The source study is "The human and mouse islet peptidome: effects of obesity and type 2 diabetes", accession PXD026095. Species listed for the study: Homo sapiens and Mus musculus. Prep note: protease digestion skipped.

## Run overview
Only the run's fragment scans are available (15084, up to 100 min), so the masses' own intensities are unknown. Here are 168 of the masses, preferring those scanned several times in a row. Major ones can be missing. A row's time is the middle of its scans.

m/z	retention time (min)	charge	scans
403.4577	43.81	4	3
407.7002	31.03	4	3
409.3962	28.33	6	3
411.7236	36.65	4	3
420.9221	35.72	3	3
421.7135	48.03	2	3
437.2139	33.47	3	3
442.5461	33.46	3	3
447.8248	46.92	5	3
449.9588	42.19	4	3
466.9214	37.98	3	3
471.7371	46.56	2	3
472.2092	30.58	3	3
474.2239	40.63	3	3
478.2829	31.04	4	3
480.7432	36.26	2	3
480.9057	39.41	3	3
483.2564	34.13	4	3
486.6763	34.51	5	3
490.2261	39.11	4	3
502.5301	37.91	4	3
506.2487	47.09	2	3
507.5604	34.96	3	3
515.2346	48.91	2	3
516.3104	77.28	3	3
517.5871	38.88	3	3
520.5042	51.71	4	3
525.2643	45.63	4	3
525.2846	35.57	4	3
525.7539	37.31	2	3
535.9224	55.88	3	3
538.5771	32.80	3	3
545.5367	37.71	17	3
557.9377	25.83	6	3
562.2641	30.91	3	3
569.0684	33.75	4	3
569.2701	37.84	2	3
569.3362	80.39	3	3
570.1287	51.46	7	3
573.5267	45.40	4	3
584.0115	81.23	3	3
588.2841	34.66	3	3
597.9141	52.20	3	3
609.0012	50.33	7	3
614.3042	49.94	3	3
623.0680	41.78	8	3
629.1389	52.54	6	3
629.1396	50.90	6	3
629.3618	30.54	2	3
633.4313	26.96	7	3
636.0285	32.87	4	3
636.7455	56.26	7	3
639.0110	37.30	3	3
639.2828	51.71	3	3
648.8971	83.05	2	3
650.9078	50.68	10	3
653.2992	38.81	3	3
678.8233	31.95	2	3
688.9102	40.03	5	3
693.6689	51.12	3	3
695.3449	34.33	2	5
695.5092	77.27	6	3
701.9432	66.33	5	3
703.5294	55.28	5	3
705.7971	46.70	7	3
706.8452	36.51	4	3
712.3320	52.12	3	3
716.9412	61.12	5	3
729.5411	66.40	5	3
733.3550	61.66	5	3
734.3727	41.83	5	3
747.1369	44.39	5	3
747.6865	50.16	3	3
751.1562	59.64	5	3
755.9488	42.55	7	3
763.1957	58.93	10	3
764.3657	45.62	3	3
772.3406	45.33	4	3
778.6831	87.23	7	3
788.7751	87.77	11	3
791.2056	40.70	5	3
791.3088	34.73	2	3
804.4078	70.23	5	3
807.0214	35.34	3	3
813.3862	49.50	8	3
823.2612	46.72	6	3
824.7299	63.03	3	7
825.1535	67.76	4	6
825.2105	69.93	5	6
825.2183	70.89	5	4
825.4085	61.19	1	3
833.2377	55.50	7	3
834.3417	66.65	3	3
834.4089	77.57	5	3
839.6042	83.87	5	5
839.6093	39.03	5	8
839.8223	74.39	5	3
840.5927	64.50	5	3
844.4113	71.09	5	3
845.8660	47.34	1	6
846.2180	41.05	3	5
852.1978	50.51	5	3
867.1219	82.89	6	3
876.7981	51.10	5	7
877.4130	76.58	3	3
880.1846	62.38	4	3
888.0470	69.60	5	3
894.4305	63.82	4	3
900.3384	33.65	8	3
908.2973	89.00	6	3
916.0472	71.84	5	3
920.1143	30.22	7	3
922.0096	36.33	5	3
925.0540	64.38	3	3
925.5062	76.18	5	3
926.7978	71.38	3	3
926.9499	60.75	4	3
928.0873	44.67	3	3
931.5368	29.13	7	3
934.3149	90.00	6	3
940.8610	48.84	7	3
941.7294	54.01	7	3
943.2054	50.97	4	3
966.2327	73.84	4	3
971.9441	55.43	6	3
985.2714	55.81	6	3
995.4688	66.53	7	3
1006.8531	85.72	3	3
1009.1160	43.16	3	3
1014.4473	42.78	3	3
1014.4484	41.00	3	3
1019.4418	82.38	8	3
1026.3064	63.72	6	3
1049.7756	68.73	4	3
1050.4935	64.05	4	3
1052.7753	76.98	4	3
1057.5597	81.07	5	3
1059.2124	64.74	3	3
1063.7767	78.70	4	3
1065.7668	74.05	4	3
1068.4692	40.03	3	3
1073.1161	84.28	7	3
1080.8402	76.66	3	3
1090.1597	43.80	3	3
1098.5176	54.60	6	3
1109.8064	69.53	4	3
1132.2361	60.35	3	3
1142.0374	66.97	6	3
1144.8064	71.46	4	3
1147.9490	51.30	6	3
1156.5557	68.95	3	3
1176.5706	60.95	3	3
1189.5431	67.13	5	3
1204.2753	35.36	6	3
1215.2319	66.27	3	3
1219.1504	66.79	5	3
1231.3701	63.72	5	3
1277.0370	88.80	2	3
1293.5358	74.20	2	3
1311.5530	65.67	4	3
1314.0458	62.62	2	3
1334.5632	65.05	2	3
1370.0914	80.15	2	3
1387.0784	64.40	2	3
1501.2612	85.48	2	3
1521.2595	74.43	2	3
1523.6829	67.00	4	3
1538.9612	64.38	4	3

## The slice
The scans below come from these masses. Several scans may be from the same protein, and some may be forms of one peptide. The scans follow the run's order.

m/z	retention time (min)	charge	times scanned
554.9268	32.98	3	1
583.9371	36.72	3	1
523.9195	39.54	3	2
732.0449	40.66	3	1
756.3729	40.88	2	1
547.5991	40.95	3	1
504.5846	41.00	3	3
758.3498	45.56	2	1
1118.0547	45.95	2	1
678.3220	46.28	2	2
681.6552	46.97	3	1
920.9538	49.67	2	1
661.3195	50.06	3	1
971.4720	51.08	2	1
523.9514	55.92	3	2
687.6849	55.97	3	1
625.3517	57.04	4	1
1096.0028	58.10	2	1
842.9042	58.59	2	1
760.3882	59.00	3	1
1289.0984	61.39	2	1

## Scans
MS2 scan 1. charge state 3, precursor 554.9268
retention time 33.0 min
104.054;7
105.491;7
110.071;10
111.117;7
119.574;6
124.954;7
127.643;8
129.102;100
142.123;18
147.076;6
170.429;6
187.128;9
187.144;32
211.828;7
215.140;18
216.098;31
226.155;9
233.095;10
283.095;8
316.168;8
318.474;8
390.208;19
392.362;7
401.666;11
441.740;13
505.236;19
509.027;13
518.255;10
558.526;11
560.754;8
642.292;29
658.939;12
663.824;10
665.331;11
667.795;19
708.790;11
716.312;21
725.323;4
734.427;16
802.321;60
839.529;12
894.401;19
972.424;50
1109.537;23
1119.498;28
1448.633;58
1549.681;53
Sequence: ITNTNFGIC(+57.02)HDAGRS
Confidence: 0.99
From: Colipase (CLPS, P04118, Homo sapiens)
Assigned peaks:
110.071	imm(H)
187.144	a2
215.140	b2
216.098	internal TN
390.208	y4
401.666	y7^2
505.236	y5
642.292	y6
667.795	y12^2
716.312	y13-NH3^2
802.321	y7
972.424	y9
1119.498	y10
1448.633	y13
1549.681	y14

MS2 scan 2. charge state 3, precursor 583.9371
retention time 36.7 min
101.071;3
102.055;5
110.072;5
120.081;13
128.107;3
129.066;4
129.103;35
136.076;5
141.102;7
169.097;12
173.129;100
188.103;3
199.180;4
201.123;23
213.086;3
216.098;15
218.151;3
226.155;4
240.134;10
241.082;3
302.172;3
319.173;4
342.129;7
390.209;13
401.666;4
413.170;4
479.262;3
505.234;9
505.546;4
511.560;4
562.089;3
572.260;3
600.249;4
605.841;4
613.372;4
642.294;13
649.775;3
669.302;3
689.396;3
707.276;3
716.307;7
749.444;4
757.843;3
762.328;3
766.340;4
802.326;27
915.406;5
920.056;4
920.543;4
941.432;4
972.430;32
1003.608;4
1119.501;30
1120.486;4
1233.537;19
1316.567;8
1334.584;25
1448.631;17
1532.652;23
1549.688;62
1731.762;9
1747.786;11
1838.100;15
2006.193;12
Against scan 1, this peptide measures about 87.03 Da heavier. The peaks in common include that scan's y5, y6, y7, y7^2, y9, y10, y13 and y14. Shifted by that mass: that scan's b2 to 302.172 (b3 here).
Sequence: SITNTNFGIC(+57.02)HDAGRS
Confidence: 0.99
From: Colipase (CLPS, P04118, Homo sapiens)
Assigned peaks:
101.071	internal AG-CO
110.072	imm(H)
120.081	imm(F)
129.066	internal AG
173.129	a2
188.103	internal TN-CO
201.123	b2
216.098	internal TN
302.172	b3
319.173	y3
390.209	y4
401.666	y7^2
505.234	y5
642.294	y6
716.307	b13^2
766.340	y14-H2O^2
802.326	y7
915.406	y8
972.430	y9
1119.501	y10
1233.537	y11
1316.567	y12-H2O
1334.584	y12
1448.631	y13
1532.652	y14-NH3
1549.688	y14

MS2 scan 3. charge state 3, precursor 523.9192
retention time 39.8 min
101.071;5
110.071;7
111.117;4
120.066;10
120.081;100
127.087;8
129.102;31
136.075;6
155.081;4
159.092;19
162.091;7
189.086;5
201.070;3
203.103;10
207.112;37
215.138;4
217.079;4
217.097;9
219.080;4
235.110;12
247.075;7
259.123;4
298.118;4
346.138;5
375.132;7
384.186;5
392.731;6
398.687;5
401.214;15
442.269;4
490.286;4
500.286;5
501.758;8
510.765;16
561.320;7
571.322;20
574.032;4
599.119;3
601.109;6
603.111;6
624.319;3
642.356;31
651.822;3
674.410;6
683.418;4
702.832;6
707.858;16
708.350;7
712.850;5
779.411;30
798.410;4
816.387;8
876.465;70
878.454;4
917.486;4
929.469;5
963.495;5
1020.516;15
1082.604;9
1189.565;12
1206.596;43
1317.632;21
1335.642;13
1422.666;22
Sequence: FSEWGSPHAAVPRE
Confidence: 0.99
From: Pancreatic polypeptide prohormone (PPY, P01298, Homo sapiens)
Assigned peaks:
110.071	imm(H)
120.081	imm(F)
159.092	imm(W)
207.112	a2
217.097	b2-H2O
235.110	b2
346.138	b3-H2O
384.186	y3-NH3
401.214	y3
500.286	y4
501.758	y10-H2O^2
510.765	y10^2
571.322	y5
642.356	y6
702.832	b13-H2O^2
779.411	y7
876.465	y8
963.495	y9
1020.516	y10
1189.565	y11-NH3
1206.596	y11
1317.632	y12-H2O
1335.642	y12
1422.666	b13

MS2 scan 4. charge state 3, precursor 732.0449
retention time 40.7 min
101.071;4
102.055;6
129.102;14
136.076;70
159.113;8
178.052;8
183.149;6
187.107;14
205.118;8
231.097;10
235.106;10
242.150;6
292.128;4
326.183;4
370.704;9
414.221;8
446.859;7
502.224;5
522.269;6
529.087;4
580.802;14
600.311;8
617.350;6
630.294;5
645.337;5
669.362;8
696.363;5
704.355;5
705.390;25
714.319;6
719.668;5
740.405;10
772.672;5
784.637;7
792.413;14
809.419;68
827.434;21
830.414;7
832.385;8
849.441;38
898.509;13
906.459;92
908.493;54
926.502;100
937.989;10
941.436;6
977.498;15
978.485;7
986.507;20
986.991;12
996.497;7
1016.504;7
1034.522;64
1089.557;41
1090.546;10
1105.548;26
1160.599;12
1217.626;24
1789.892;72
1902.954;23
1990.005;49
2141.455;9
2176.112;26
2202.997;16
Sequence: ARPVSSAASVYAGAGGSGSRISVS
Confidence: 0.95
From: Keratin, type I cytoskeletal 18 (KRT18, P05783, Homo sapiens) (or a close relative)
Assigned peaks:
136.076	imm(Y)
187.107	y2-H2O
205.118	y2
235.106	internal YA
292.128	internal YAG
326.183	b7-H2O^2
370.704	b8^2
414.221	b9^2
580.802	b12^2
600.311	b13-H2O^2
669.362	b7
705.390	y7
740.405	b8
792.413	y8
809.419	b9-H2O
827.434	b9
849.441	y9
898.509	a10
906.459	y10
908.493	b10-H2O
926.502	b10
977.498	y11
986.507	b22-H2O^2
986.991	b22-NH3^2
1016.504	y12-H2O
1034.522	y12
1089.557	b11
1105.548	y13
1160.599	b12
1217.626	b13
1789.892	b20
1902.954	b21
1990.005	b22

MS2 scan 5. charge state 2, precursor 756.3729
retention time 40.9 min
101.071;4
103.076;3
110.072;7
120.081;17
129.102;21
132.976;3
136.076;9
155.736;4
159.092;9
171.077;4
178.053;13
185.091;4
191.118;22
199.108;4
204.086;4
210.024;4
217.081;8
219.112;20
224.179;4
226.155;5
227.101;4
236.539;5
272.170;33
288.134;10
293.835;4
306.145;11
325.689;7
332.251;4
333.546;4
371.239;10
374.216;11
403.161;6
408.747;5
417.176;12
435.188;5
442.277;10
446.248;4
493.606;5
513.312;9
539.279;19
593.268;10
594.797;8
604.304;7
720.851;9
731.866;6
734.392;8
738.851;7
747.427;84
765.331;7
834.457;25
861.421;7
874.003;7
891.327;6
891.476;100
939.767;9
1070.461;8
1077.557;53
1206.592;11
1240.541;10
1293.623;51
Sequence: AFSEWGSPHAAVPR
Confidence: 0.99
From: Pancreatic polypeptide prohormone (PPY, P01298, Homo sapiens)
Assigned peaks:
110.072	imm(H)
120.081	imm(F)
159.092	imm(W)
185.091	internal SP
191.118	a2
217.081	internal SE
219.112	b2
272.170	y2
288.134	b3-H2O
306.145	b3
371.239	y3
374.216	y7^2
403.161	internal SEW
417.176	b4-H2O
435.188	b4
442.277	y4
446.248	y9^2
513.312	y5
539.279	y10^2
594.797	y11-H2O^2
720.851	y13^2
747.427	y7
765.331	b7
834.457	y8
891.476	y9
1070.461	b10
1077.557	y10
1206.592	y11
1293.623	y12

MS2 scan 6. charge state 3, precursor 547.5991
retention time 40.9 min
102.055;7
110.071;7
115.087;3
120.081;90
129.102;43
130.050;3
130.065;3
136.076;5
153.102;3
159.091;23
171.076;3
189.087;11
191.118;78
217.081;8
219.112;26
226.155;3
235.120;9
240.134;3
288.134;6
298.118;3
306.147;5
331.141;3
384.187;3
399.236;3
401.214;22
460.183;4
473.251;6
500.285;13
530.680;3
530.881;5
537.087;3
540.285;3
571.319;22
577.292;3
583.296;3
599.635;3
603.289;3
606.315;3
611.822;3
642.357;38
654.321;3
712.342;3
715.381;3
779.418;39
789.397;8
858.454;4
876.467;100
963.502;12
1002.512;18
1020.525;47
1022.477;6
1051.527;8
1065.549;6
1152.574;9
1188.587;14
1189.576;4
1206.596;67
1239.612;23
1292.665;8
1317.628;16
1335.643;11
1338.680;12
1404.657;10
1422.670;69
Compared with scan 3, the neutral mass is about 71.04 Da heavier. The peaks in common include that scan's y5, y6, y7, y8, y9, y10, y11 and y12. Shifted by that mass: scan 3's b2 to 306.147 (b3 here).
Sequence: AFSEWGSPHAAVPRE
Confidence: 0.99
From: Pancreatic polypeptide prohormone (PPY, P01298, Homo sapiens)
Assigned peaks:
102.055	imm(E)
110.071	imm(H)
120.081	imm(F)
130.050	y1-H2O
159.091	imm(W)
189.087	internal SE-CO
191.118	a2
217.081	internal SE
219.112	b2
235.120	internal PH
288.134	b3-H2O
306.147	b3
331.141	internal WGS
384.187	y3-NH3
401.214	y3
460.183	internal SEWG
473.251	y9-H2O^2
500.285	y4
571.319	y5
642.357	y6
779.418	y7
858.454	y8-H2O
876.467	y8
963.502	y9
1002.512	y10-H2O
1020.525	y10
1188.587	y11-H2O
1189.576	y11-NH3
1206.596	y11
1317.628	y12-H2O
1335.643	y12
1404.657	y13-H2O
1422.670	y13

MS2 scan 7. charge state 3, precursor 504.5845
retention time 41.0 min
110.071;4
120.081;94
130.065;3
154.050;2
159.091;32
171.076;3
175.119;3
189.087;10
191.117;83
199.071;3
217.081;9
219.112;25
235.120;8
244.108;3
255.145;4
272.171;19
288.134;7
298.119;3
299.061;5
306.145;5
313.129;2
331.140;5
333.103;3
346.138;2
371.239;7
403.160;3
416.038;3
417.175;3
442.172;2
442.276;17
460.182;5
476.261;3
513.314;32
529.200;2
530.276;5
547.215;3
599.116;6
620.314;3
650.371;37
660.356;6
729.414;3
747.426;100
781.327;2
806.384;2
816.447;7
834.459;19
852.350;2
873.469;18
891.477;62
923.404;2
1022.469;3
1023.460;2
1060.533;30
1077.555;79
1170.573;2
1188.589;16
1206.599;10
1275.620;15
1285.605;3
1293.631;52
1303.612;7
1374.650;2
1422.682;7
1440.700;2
Same neutral mass as scan 5, at another charge and at about the same time. Shared peaks include that scan's y4, y5, y7, y8, y9, y10, y11 and y12.
Sequence: AFSEWGSPHAAVPR
Confidence: 0.99
From: Pancreatic polypeptide prohormone (PPY, P01298, Homo sapiens)
Assigned peaks:
110.071	imm(H)
120.081	imm(F)
159.091	imm(W)
175.119	y1
189.087	internal SE-CO
191.117	a2
199.071	internal SE-H2O
217.081	internal SE
219.112	b2
235.120	internal PH
244.108	internal WG
255.145	y2-NH3
272.171	y2
288.134	b3-H2O
306.145	b3
313.129	internal WGS-H2O
331.140	internal WGS
371.239	y3
403.160	internal SEW
417.175	b4-H2O
442.276	y4
460.182	internal SEWG
476.261	internal PHAAV
513.314	y5
530.276	y10-H2O^2
650.371	y6
747.426	y7
816.447	y8-H2O
834.459	y8
873.469	y9-H2O
891.477	y9
1060.533	y10-NH3
1077.555	y10
1188.589	y11-H2O
1206.599	y11
1275.620	y12-H2O
1293.631	y12
1422.682	y13-H2O
1440.700	y13

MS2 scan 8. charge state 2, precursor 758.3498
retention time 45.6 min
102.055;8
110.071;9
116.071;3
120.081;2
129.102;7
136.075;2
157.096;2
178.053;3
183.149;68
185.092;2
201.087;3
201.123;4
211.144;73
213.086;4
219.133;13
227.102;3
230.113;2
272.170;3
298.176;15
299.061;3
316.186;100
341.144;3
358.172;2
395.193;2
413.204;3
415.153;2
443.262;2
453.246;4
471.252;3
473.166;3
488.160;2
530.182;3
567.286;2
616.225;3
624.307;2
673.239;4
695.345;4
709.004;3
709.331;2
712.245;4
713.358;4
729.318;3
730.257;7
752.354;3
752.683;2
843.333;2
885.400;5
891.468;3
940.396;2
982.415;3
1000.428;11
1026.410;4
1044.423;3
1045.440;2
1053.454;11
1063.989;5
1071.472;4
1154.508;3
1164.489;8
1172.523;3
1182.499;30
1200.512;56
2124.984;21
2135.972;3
Sequence: GVGGSLGGGAGDDAEPLS
Confidence: 0.99
From: Pituitary adenylate cyclase-activating polypeptide (ADCYAP1, P18509, Homo sapiens)
Assigned peaks:
102.055	imm(E)
129.102	a2
157.096	b2
183.149	internal PL-CO
201.087	internal AE
201.123	y2-H2O
211.144	internal PL
219.133	y2
227.102	internal EP
298.176	y3-H2O
316.186	y3
358.172	b5
443.262	a6
453.246	b6-H2O
471.252	b6
567.286	b8-H2O
624.307	b9-H2O
695.345	b10-H2O
713.358	b10
752.354	b11-H2O
885.400	b12
982.415	b13-H2O
1000.428	b13
1045.440	y12
1053.454	b14-H2O
1071.472	b14
1182.499	b15-H2O
1200.512	b15

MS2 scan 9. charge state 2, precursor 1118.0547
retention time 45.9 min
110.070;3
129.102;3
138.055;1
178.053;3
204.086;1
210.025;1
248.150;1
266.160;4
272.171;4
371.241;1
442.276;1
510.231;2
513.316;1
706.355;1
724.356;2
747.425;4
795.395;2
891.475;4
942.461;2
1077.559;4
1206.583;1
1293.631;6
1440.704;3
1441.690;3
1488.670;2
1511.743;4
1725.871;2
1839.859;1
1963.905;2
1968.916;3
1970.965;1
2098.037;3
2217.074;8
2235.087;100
Compared with scan 7, this peptide measures about 723.36 Da heavier. Shared peaks include that scan's y4, y5, y7, y9, y10, y11, y12 and y13. Shifted by that mass: scan 7's b2 to 942.461 (b8 here).
Sequence: HKEDTLAFSEWGSPHAAVPR
Confidence: 0.99
From: Pancreatic polypeptide prohormone (PPY, P01298, Homo sapiens)
Assigned peaks:
110.070	imm(H)
248.150	b2-H2O
266.160	b2
272.171	y2
371.241	y3
442.276	y4
510.231	b4
513.316	y5
706.355	b6-H2O
724.356	b6
747.425	y7
795.395	b7
891.475	y9
942.461	b8
1077.559	y10
1206.583	y11
1293.631	y12
1440.704	y13
1488.670	b13
1511.743	y14
1725.871	y16
1963.905	b18
2098.037	y19
2235.087	parent

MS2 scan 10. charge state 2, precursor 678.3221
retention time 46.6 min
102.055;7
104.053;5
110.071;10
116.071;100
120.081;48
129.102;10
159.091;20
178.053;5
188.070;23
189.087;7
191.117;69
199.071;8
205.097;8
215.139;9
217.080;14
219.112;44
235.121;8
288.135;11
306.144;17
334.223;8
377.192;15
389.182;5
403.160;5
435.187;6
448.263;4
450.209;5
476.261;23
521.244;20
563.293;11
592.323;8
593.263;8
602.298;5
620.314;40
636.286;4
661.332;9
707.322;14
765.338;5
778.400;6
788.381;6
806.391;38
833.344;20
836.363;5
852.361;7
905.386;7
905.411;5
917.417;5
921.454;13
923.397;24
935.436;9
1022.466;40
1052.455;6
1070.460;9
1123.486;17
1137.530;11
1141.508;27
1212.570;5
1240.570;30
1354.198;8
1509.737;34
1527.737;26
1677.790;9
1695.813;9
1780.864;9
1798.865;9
Compared with scan 5, this peptide measures about 156.10 Da lighter. Recurring here: scan 5's b2, b3, b4 and b10. Moved by the same mass: that scan's y2 to 116.071 (y1 here), y3 to 215.139 (y2 here), y10 to 921.454 (y9 here), y12 to 1137.530 (y11 here).
Sequence: AFSEWGSPHAAVP
Confidence: 0.99
From: Pancreatic polypeptide prohormone (PPY, P01298, Homo sapiens)
Assigned peaks:
102.055	imm(E)
110.071	imm(H)
116.071	y1
120.081	imm(F)
159.091	imm(W)
189.087	internal SE-CO
191.117	a2
199.071	internal SE-H2O
215.139	y2
217.080	internal SE
219.112	b2
235.121	internal PH
288.135	b3-H2O
306.144	b3
377.192	internal PHAA
403.160	internal SEW
435.187	b4
476.261	internal PHAAV
921.454	y9
1052.455	b10-H2O
1070.460	b10
1123.486	b11-H2O
1137.530	y11
1141.508	b11
1212.570	a12
1240.570	b12

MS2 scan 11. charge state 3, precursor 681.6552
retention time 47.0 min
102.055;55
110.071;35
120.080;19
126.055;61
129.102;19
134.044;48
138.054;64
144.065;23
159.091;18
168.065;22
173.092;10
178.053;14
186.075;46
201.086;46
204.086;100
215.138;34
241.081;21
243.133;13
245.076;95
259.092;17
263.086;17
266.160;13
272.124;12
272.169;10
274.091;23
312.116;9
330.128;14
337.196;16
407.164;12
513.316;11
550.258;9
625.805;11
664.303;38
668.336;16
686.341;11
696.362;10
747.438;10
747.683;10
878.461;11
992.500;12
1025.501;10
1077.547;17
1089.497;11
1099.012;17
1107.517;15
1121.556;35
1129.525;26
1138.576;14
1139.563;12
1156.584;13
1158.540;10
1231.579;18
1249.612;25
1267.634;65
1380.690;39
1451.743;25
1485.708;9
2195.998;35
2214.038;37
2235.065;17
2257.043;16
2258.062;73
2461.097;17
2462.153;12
Sequence: ELSAERPLNEQIAEAEED
Confidence: 0.90
From: Secretogranin-3 (SCG3, Q8WXD2, Homo sapiens)
Assigned peaks:
102.055	a1
134.044	y1
215.138	a2
243.133	b2
245.076	y2-H2O
263.086	y2
272.124	internal AEA
312.116	internal EAE-H2O
330.128	internal EAE
625.805	b11-NH3^2
668.336	b6-H2O
686.341	b6
878.461	b8-H2O
1121.556	b10-H2O
1139.563	b10
1249.612	b11-H2O
1451.743	b13

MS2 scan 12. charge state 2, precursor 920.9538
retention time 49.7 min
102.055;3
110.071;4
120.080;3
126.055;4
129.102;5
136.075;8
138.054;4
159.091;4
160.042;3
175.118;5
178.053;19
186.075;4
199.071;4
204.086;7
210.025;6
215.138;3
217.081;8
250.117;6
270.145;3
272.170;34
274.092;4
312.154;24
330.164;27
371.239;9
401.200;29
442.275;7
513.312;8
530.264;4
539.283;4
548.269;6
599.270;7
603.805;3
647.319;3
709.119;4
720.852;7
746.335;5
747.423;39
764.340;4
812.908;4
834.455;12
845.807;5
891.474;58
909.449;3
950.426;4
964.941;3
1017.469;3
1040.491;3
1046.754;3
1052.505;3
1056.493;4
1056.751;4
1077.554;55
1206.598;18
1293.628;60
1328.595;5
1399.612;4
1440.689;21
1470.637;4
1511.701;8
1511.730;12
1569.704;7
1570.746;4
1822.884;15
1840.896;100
Compared with scan 7, the neutral mass is about 329.16 Da heavier. Shared peaks include scan 7's y5, y7, y8, y9, y10, y11, y12 and y13. Shifted by that mass: that scan's b2 to 548.269 (b5 here).
Sequence: DTLAFSEWGSPHAAVPR
Confidence: 0.99
From: Pancreatic polypeptide prohormone (PPY, P01298, Homo sapiens)
Assigned peaks:
102.055	imm(E)
110.071	imm(H)
120.080	imm(F)
159.091	imm(W)
175.118	y1
199.071	b2-H2O
215.138	internal TL
217.081	b2
272.170	y2
312.154	b3-H2O
330.164	b3
371.239	y3
401.200	b4
442.275	y4
513.312	y5
530.264	b5-H2O
539.283	y10^2
548.269	b5
603.805	y11^2
647.319	y12^2
720.852	y13^2
746.335	b7-H2O
747.423	y7
764.340	b7
812.908	y15^2
834.455	y8
891.474	y9
950.426	b8
1077.554	y10
1206.598	y11
1293.628	y12
1328.595	b12
1399.612	b13
1440.689	y13
1511.730	y14
1840.896	parent

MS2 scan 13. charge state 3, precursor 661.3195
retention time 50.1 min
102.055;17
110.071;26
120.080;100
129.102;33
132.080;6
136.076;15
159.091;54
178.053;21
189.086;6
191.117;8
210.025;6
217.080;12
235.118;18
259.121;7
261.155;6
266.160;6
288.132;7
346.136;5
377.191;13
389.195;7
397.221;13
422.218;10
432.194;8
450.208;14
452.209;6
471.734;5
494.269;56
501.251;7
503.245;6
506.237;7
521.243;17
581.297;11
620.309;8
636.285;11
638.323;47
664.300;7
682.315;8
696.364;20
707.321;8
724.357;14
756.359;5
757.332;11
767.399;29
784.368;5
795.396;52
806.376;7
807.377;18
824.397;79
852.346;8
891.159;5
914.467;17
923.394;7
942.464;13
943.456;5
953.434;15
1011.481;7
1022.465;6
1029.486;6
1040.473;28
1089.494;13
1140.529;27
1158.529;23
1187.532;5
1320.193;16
Relative to scan 9, the neutral mass is about 253.16 Da lighter. The peaks in common include that scan's b2, b6, b7 and b8. Moved by the same mass: scan 9's y7 to 494.269 (y5 here), y9 to 638.323 (y7 here), y10 to 824.397 (y8 here), y11 to 953.434 (y9 here), y12 to 1040.473 (y10 here).
Sequence: HKEDTLAFSEWGSPHAAV
Confidence: 0.99
From: Pancreatic polypeptide prohormone (PPY, P01298, Homo sapiens)
Assigned peaks:
102.055	imm(E)
110.071	imm(H)
120.080	imm(F)
159.091	imm(W)
189.086	internal DT-CO
217.080	internal DT
235.118	internal PH
266.160	b2
377.191	b3-H2O
389.195	b7-H2O^2
397.221	y4
471.734	b8^2
494.269	y5
506.237	b9-H2O^2
581.297	y6
620.309	y7-H2O
638.323	y7
664.300	b11-NH3^2
696.364	a6
707.321	b6-NH3
724.357	b6
767.399	a7
784.368	b14-H2O^2
795.396	b7
806.376	y8-H2O
824.397	y8
914.467	a8
942.464	b8
953.434	y9
1011.481	b9-H2O
1022.465	y10-H2O
1029.486	b9
1040.473	y10
1140.529	b10-H2O
1158.529	b10
1187.532	y11

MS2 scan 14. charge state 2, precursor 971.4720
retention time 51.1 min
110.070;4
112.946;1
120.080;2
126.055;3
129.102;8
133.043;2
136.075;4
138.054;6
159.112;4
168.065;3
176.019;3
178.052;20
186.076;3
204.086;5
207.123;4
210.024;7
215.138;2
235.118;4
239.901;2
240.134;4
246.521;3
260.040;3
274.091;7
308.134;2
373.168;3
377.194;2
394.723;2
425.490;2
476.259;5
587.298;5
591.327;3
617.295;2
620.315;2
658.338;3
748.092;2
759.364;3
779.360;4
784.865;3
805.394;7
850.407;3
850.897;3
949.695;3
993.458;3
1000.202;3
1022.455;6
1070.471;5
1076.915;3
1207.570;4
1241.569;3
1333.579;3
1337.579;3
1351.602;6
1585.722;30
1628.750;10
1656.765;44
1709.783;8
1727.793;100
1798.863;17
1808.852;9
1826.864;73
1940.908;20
Against scan 10, the neutral mass is about 586.30 Da heavier. Recurring here: that scan's y2. Moved by the same mass: that scan's b2 to 805.394 (b7 here), b10 to 1656.765 (b15 here), b11 to 1727.793 (b16 here), b12 to 1826.864 (b17 here).
Sequence: KEDTLAFSEWGSPHAAVP
Confidence: 0.99
From: Pancreatic polypeptide prohormone (PPY, P01298, Homo sapiens)
Assigned peaks:
110.070	imm(H)
120.080	imm(F)
207.123	internal PH-CO
215.138	y2
235.118	internal PH
240.134	b2-H2O
373.168	b3
377.194	internal PHAA
476.259	internal PHAAV
587.298	b5
591.327	y6
658.338	b6
784.865	b14-NH3^2
805.394	b7
1207.570	b10
1333.579	b12-H2O
1351.602	b12
1585.722	b14
1656.765	b15
1709.783	b16-H2O
1727.793	b16
1798.863	a17
1808.852	b17-H2O
1826.864	b17

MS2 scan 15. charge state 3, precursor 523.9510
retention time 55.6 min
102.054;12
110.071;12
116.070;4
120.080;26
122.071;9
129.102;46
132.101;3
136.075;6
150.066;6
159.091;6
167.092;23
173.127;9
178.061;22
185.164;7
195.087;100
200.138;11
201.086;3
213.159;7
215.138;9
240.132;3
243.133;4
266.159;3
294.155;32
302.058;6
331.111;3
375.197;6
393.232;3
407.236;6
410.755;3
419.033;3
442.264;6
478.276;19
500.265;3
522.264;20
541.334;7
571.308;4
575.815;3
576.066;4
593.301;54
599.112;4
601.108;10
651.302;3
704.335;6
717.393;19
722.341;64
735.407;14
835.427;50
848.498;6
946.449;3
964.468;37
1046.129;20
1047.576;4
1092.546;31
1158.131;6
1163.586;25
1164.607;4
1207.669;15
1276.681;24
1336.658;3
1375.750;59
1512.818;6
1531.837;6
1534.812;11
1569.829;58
Sequence: GHVLAKELEAFREA
Confidence: 0.99
From: Insulin-like growth factor 2 (IGF2, P01344, Homo sapiens)
Assigned peaks:
102.054	imm(E)
110.071	imm(H)
120.080	imm(F)
167.092	a2
185.164	internal VL-CO
195.087	b2
200.138	internal AK
201.086	y2-H2O
213.159	internal VL
215.138	internal EL-CO
243.133	internal EL
266.159	a3
294.155	b3
375.197	y3
407.236	b4
442.264	internal LAKE
478.276	b5
500.265	internal KELE
522.264	y4
593.301	y5
704.335	y6-H2O
717.393	b7-H2O
722.341	y6
735.407	b7
835.427	y7
848.498	b8
946.449	y8-H2O
964.468	y8
1276.681	y11
1375.750	y12
1512.818	y13
1569.829	parent

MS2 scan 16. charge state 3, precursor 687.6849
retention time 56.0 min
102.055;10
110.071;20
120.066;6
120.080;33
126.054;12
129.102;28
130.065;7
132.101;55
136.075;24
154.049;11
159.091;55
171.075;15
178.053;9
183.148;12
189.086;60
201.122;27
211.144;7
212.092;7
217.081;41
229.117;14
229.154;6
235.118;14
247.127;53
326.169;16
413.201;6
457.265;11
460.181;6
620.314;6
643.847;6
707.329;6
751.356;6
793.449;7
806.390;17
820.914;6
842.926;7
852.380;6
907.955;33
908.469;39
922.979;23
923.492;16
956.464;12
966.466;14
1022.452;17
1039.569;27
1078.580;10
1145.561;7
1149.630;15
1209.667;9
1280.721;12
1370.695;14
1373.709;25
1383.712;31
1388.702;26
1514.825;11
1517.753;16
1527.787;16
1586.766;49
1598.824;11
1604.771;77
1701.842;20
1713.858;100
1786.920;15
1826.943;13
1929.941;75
Sequence: SEWGSPHAAVPRELSPLDL
Confidence: 0.99
From: Pancreatic polypeptide prohormone (PPY, P01298, Homo sapiens)
Assigned peaks:
102.055	imm(E)
110.071	imm(H)
132.101	y1
159.091	imm(W)
183.148	internal PL-CO
189.086	a2
201.122	internal LS
211.144	internal PL
217.081	b2
229.117	y2-H2O
235.118	internal PH
247.127	y2
326.169	internal PLD
413.201	internal SPLD
457.265	y4
460.181	b4
907.955	b17^2
922.979	y17^2
956.464	b18-H2O^2
1022.452	b10
1039.569	y9
1209.667	y11
1280.721	y12
1514.825	y14
1517.753	b14
1586.766	b15-H2O
1604.771	b15
1701.842	b16
1826.943	y17-H2O
1929.941	b18

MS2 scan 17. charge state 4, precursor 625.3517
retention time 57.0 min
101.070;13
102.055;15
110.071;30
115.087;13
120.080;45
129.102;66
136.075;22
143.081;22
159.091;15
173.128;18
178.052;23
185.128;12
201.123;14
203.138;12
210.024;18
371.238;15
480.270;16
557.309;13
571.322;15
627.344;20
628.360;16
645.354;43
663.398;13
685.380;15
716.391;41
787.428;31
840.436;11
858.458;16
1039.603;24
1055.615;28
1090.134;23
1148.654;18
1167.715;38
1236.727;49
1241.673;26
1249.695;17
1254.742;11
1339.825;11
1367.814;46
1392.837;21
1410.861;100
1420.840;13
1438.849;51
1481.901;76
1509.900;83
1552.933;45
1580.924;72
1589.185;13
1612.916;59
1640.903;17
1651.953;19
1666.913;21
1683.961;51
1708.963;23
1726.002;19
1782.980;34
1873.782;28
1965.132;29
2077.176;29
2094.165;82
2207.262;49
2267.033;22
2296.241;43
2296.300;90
Sequence: SDPRLRQFLQKSLAAAAGKQELA
Confidence: 0.90
From: Somatostatin (SST, P61278, Homo sapiens)
Assigned peaks:
101.070	imm(Q)
102.055	imm(E)
120.080	imm(F)
185.128	y2-H2O
203.138	y2
557.309	b9^2
571.322	b15^3
627.344	y6-H2O
645.354	y6
685.380	b11^2
716.391	y7
787.428	y8
840.436	y9-H2O
858.458	y9
1148.654	y21^2
1241.673	b10
1249.695	parent^2
1612.916	a14
1640.903	b14
1782.980	b16
2296.241	b21
2296.300	y21

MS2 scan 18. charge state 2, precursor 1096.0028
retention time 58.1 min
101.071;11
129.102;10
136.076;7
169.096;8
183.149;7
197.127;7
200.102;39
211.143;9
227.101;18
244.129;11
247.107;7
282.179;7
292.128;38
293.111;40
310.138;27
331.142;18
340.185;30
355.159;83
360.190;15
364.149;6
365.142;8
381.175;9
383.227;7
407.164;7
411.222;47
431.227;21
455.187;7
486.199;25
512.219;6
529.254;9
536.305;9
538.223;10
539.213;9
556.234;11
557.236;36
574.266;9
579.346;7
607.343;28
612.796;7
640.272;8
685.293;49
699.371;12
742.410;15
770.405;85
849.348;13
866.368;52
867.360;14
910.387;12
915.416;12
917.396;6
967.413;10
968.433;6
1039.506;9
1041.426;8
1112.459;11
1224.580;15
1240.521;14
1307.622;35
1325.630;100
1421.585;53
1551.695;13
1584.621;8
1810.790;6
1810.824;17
Sequence: APLEPVYPGDNATPEQMAQY
Confidence: 0.99
From: Pancreatic polypeptide prohormone (PPY, P01298, Homo sapiens)
Assigned peaks:
101.071	imm(Q)
136.076	imm(Y)
169.096	b2
183.149	internal PL-CO
197.127	internal PV
200.102	internal AQ
211.143	internal PL
227.101	internal EP
282.179	b3
292.128	y2-H2O
293.111	y2-NH3
310.138	y2
331.142	internal QMA
340.185	internal PLE
355.159	internal PEQ
360.190	internal PVY
364.149	y3-NH3
381.175	y3
383.227	a4
411.222	b4
455.187	internal PGDNA
486.199	internal PEQM
512.219	y4
536.305	internal PLEPV
556.234	internal PGDNAT
557.236	internal PEQMA
579.346	a6
607.343	b6
640.272	y5
685.293	internal PEQMAQ
699.371	internal PLEPVY
742.410	a7
770.405	b7
849.348	y7-NH3
866.368	y7
967.413	y8
1039.506	b10
1224.580	b12
1307.622	b13-H2O
1325.630	b13
1421.585	y13
1810.824	b17

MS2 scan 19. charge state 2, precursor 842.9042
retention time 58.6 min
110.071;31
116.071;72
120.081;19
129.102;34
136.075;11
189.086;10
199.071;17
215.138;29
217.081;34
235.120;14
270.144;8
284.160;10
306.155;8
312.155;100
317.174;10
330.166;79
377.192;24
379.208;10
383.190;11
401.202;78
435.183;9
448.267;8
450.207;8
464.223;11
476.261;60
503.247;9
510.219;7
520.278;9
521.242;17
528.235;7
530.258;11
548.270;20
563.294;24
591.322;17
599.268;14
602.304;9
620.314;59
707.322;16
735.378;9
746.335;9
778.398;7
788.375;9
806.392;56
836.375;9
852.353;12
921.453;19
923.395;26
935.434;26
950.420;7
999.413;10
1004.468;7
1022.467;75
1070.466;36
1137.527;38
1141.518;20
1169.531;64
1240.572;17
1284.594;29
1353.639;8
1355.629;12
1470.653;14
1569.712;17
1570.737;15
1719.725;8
Compared with scan 12, this peptide measures about 156.10 Da lighter. The peaks in common include scan 12's b2, b3, b4, b5 and b8. Moved by the same mass: that scan's y2 to 116.071 (y1 here), y3 to 215.138 (y2 here), y7 to 591.322 (y6 here), y9 to 735.378 (y8 here), y10 to 921.453 (y9 here).
Sequence: DTLAFSEWGSPHAAVP
Confidence: 0.99
From: Pancreatic polypeptide prohormone (PPY, P01298, Homo sapiens)
Assigned peaks:
110.071	imm(H)
116.071	y1
120.081	imm(F)
189.086	a2
199.071	b2-H2O
215.138	y2
217.081	b2
235.120	internal PH
306.155	internal PHA
312.155	b3-H2O
330.166	b3
377.192	internal PHAA
379.208	internal HAAV
383.190	b4-H2O
401.202	b4
435.183	internal AFSE
476.261	internal PHAAV
530.258	b5-H2O
548.270	b5
591.322	y6
735.378	y8
746.335	b7-H2O
921.453	y9
950.420	b8
1137.527	y11
1284.594	y12
1355.629	y13
1470.653	b14
1569.712	b15

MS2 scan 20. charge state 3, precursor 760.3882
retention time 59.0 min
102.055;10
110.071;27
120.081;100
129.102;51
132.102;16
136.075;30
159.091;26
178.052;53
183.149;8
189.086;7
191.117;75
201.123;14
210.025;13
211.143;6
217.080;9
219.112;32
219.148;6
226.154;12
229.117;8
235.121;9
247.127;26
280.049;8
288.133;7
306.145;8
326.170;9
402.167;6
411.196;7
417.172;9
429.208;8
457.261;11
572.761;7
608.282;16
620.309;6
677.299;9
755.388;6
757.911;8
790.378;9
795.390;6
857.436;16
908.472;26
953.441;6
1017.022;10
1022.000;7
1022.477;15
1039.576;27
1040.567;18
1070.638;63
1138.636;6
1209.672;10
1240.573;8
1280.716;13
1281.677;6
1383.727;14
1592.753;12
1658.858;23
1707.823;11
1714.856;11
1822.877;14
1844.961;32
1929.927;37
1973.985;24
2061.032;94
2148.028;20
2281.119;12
Relative to scan 16, the neutral mass is about 218.11 Da heavier. The peaks in common include scan 16's y1, y2, y4, y9, y11 and y12. Shifted by that mass, divided by the ion's charge: that scan's b10 to 1240.573 (b12 here), b15 to 1822.877 (b17 here), b17^2 to 1017.022 (b19^2 here), b18 to 2148.028 (b20 here).
Sequence: AFSEWGSPHAAVPRELSPLDL
Confidence: 0.99
From: Pancreatic polypeptide prohormone (PPY, P01298, Homo sapiens)
Assigned peaks:
102.055	imm(E)
110.071	imm(H)
120.081	imm(F)
132.102	y1
159.091	imm(W)
183.149	internal PL-CO
189.086	internal SE-CO
191.117	a2
201.123	internal LS
211.143	internal PL
217.080	internal SE
219.112	b2
229.117	y2-H2O
247.127	y2
288.133	b3-H2O
306.145	b3
326.170	internal PLD
417.172	b4-H2O
457.261	y4
757.911	y14^2
1017.022	b19^2
1022.000	y19-H2O^2
1039.576	y9
1138.636	y10
1209.672	y11
1240.573	b12
1280.716	y12
1658.858	y16
1822.877	b17
1844.961	y17
1973.985	y18
2061.032	y19
2148.028	b20

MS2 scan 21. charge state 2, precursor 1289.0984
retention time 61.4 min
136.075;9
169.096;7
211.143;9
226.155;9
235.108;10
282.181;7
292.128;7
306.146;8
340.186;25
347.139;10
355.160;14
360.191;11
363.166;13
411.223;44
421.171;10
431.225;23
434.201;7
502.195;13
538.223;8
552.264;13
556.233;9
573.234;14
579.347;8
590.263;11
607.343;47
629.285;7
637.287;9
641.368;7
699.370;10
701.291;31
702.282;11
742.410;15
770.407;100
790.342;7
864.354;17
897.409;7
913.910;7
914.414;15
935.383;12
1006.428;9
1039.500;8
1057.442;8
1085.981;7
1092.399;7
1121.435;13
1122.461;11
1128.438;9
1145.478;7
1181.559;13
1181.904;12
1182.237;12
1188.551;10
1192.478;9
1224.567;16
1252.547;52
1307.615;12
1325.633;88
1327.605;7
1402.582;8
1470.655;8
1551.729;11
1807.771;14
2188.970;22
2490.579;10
Against scan 18, the neutral mass is about 386.19 Da heavier. Recurring here: scan 18's b2, b3, b4, b6, b7, b10 and b13. Moved by the same mass: scan 18's y7 to 1252.547 (y11 here), y13 to 1807.771 (y17 here).
Sequence: APLEPVYPGDNATPEQM(+15.99)AQYAADL
Confidence: 0.90
From: Pancreatic polypeptide prohormone (PPY, P01298, Homo sapiens)
Assigned peaks:
136.075	imm(Y)
169.096	b2
211.143	internal PL
235.108	internal YA
282.181	b3
292.128	internal QY
306.146	internal YAA
340.186	internal PLE
347.139	internal QM(+15.99)A
355.160	internal PEQ
360.191	internal PVY
363.166	internal AQY
411.223	b4
421.171	internal YAAD
434.201	internal AQYA
502.195	internal PEQM(+15.99)
552.264	y5
556.233	internal PGDNAT
573.234	internal PEQM(+15.99)A
579.347	a6
607.343	b6
699.370	internal PLEPVY
701.291	internal PEQM(+15.99)AQ
742.410	a7
770.407	b7
1039.500	b10
1188.551	y11-CH4SO
1252.547	y11
1307.615	b13-H2O
1325.633	b13
1551.729	b15
1807.771	y17
2188.970	b20

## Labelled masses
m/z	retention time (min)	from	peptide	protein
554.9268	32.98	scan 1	ITNTNFGIC(+57.02)HDAGRS	CLPS
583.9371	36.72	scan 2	SITNTNFGIC(+57.02)HDAGRS	CLPS
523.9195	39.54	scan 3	FSEWGSPHAAVPRE	PPY
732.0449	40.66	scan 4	ARPVSSAASVYAGAGGSGSRISVS	KRT18 (or a close relative)
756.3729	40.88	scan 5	AFSEWGSPHAAVPR	PPY
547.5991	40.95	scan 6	AFSEWGSPHAAVPRE	PPY
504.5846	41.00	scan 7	AFSEWGSPHAAVPR	PPY
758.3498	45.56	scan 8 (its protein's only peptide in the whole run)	GVGGSLGGGAGDDAEPLS	ADCYAP1 (rests on one peptide)
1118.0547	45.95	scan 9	HKEDTLAFSEWGSPHAAVPR	PPY
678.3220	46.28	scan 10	AFSEWGSPHAAVP	PPY
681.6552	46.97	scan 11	ELSAERPLNEQIAEAEED	SCG3
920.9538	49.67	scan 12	DTLAFSEWGSPHAAVPR	PPY
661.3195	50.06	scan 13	HKEDTLAFSEWGSPHAAV	PPY
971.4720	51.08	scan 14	KEDTLAFSEWGSPHAAVP	PPY
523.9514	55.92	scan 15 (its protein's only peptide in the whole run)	GHVLAKELEAFREA	IGF2 (rests on one peptide)
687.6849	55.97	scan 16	SEWGSPHAAVPRELSPLDL	PPY
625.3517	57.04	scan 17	SDPRLRQFLQKSLAAAAGKQELA	SST
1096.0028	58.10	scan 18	APLEPVYPGDNATPEQMAQY	PPY
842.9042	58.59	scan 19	DTLAFSEWGSPHAAVP	PPY
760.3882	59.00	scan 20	AFSEWGSPHAAVPRELSPLDL	PPY
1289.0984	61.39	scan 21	APLEPVYPGDNATPEQM(+15.99)AQYAADL	PPY

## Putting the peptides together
- Scans 1 and 2: 2 peptides of Colipase (CLPS, P04118, Homo sapiens). These scans cover residues 95-110 of its 112 residues.
- Scans 3, 5, 6, 7, 9, 10, 12, 13, 14, 16, 18, 19, 20 and 21: 13 peptides of Pancreatic polypeptide prohormone (PPY, P01298, Homo sapiens). These scans cover residues 30-53 and 69-95 of its 95 residues.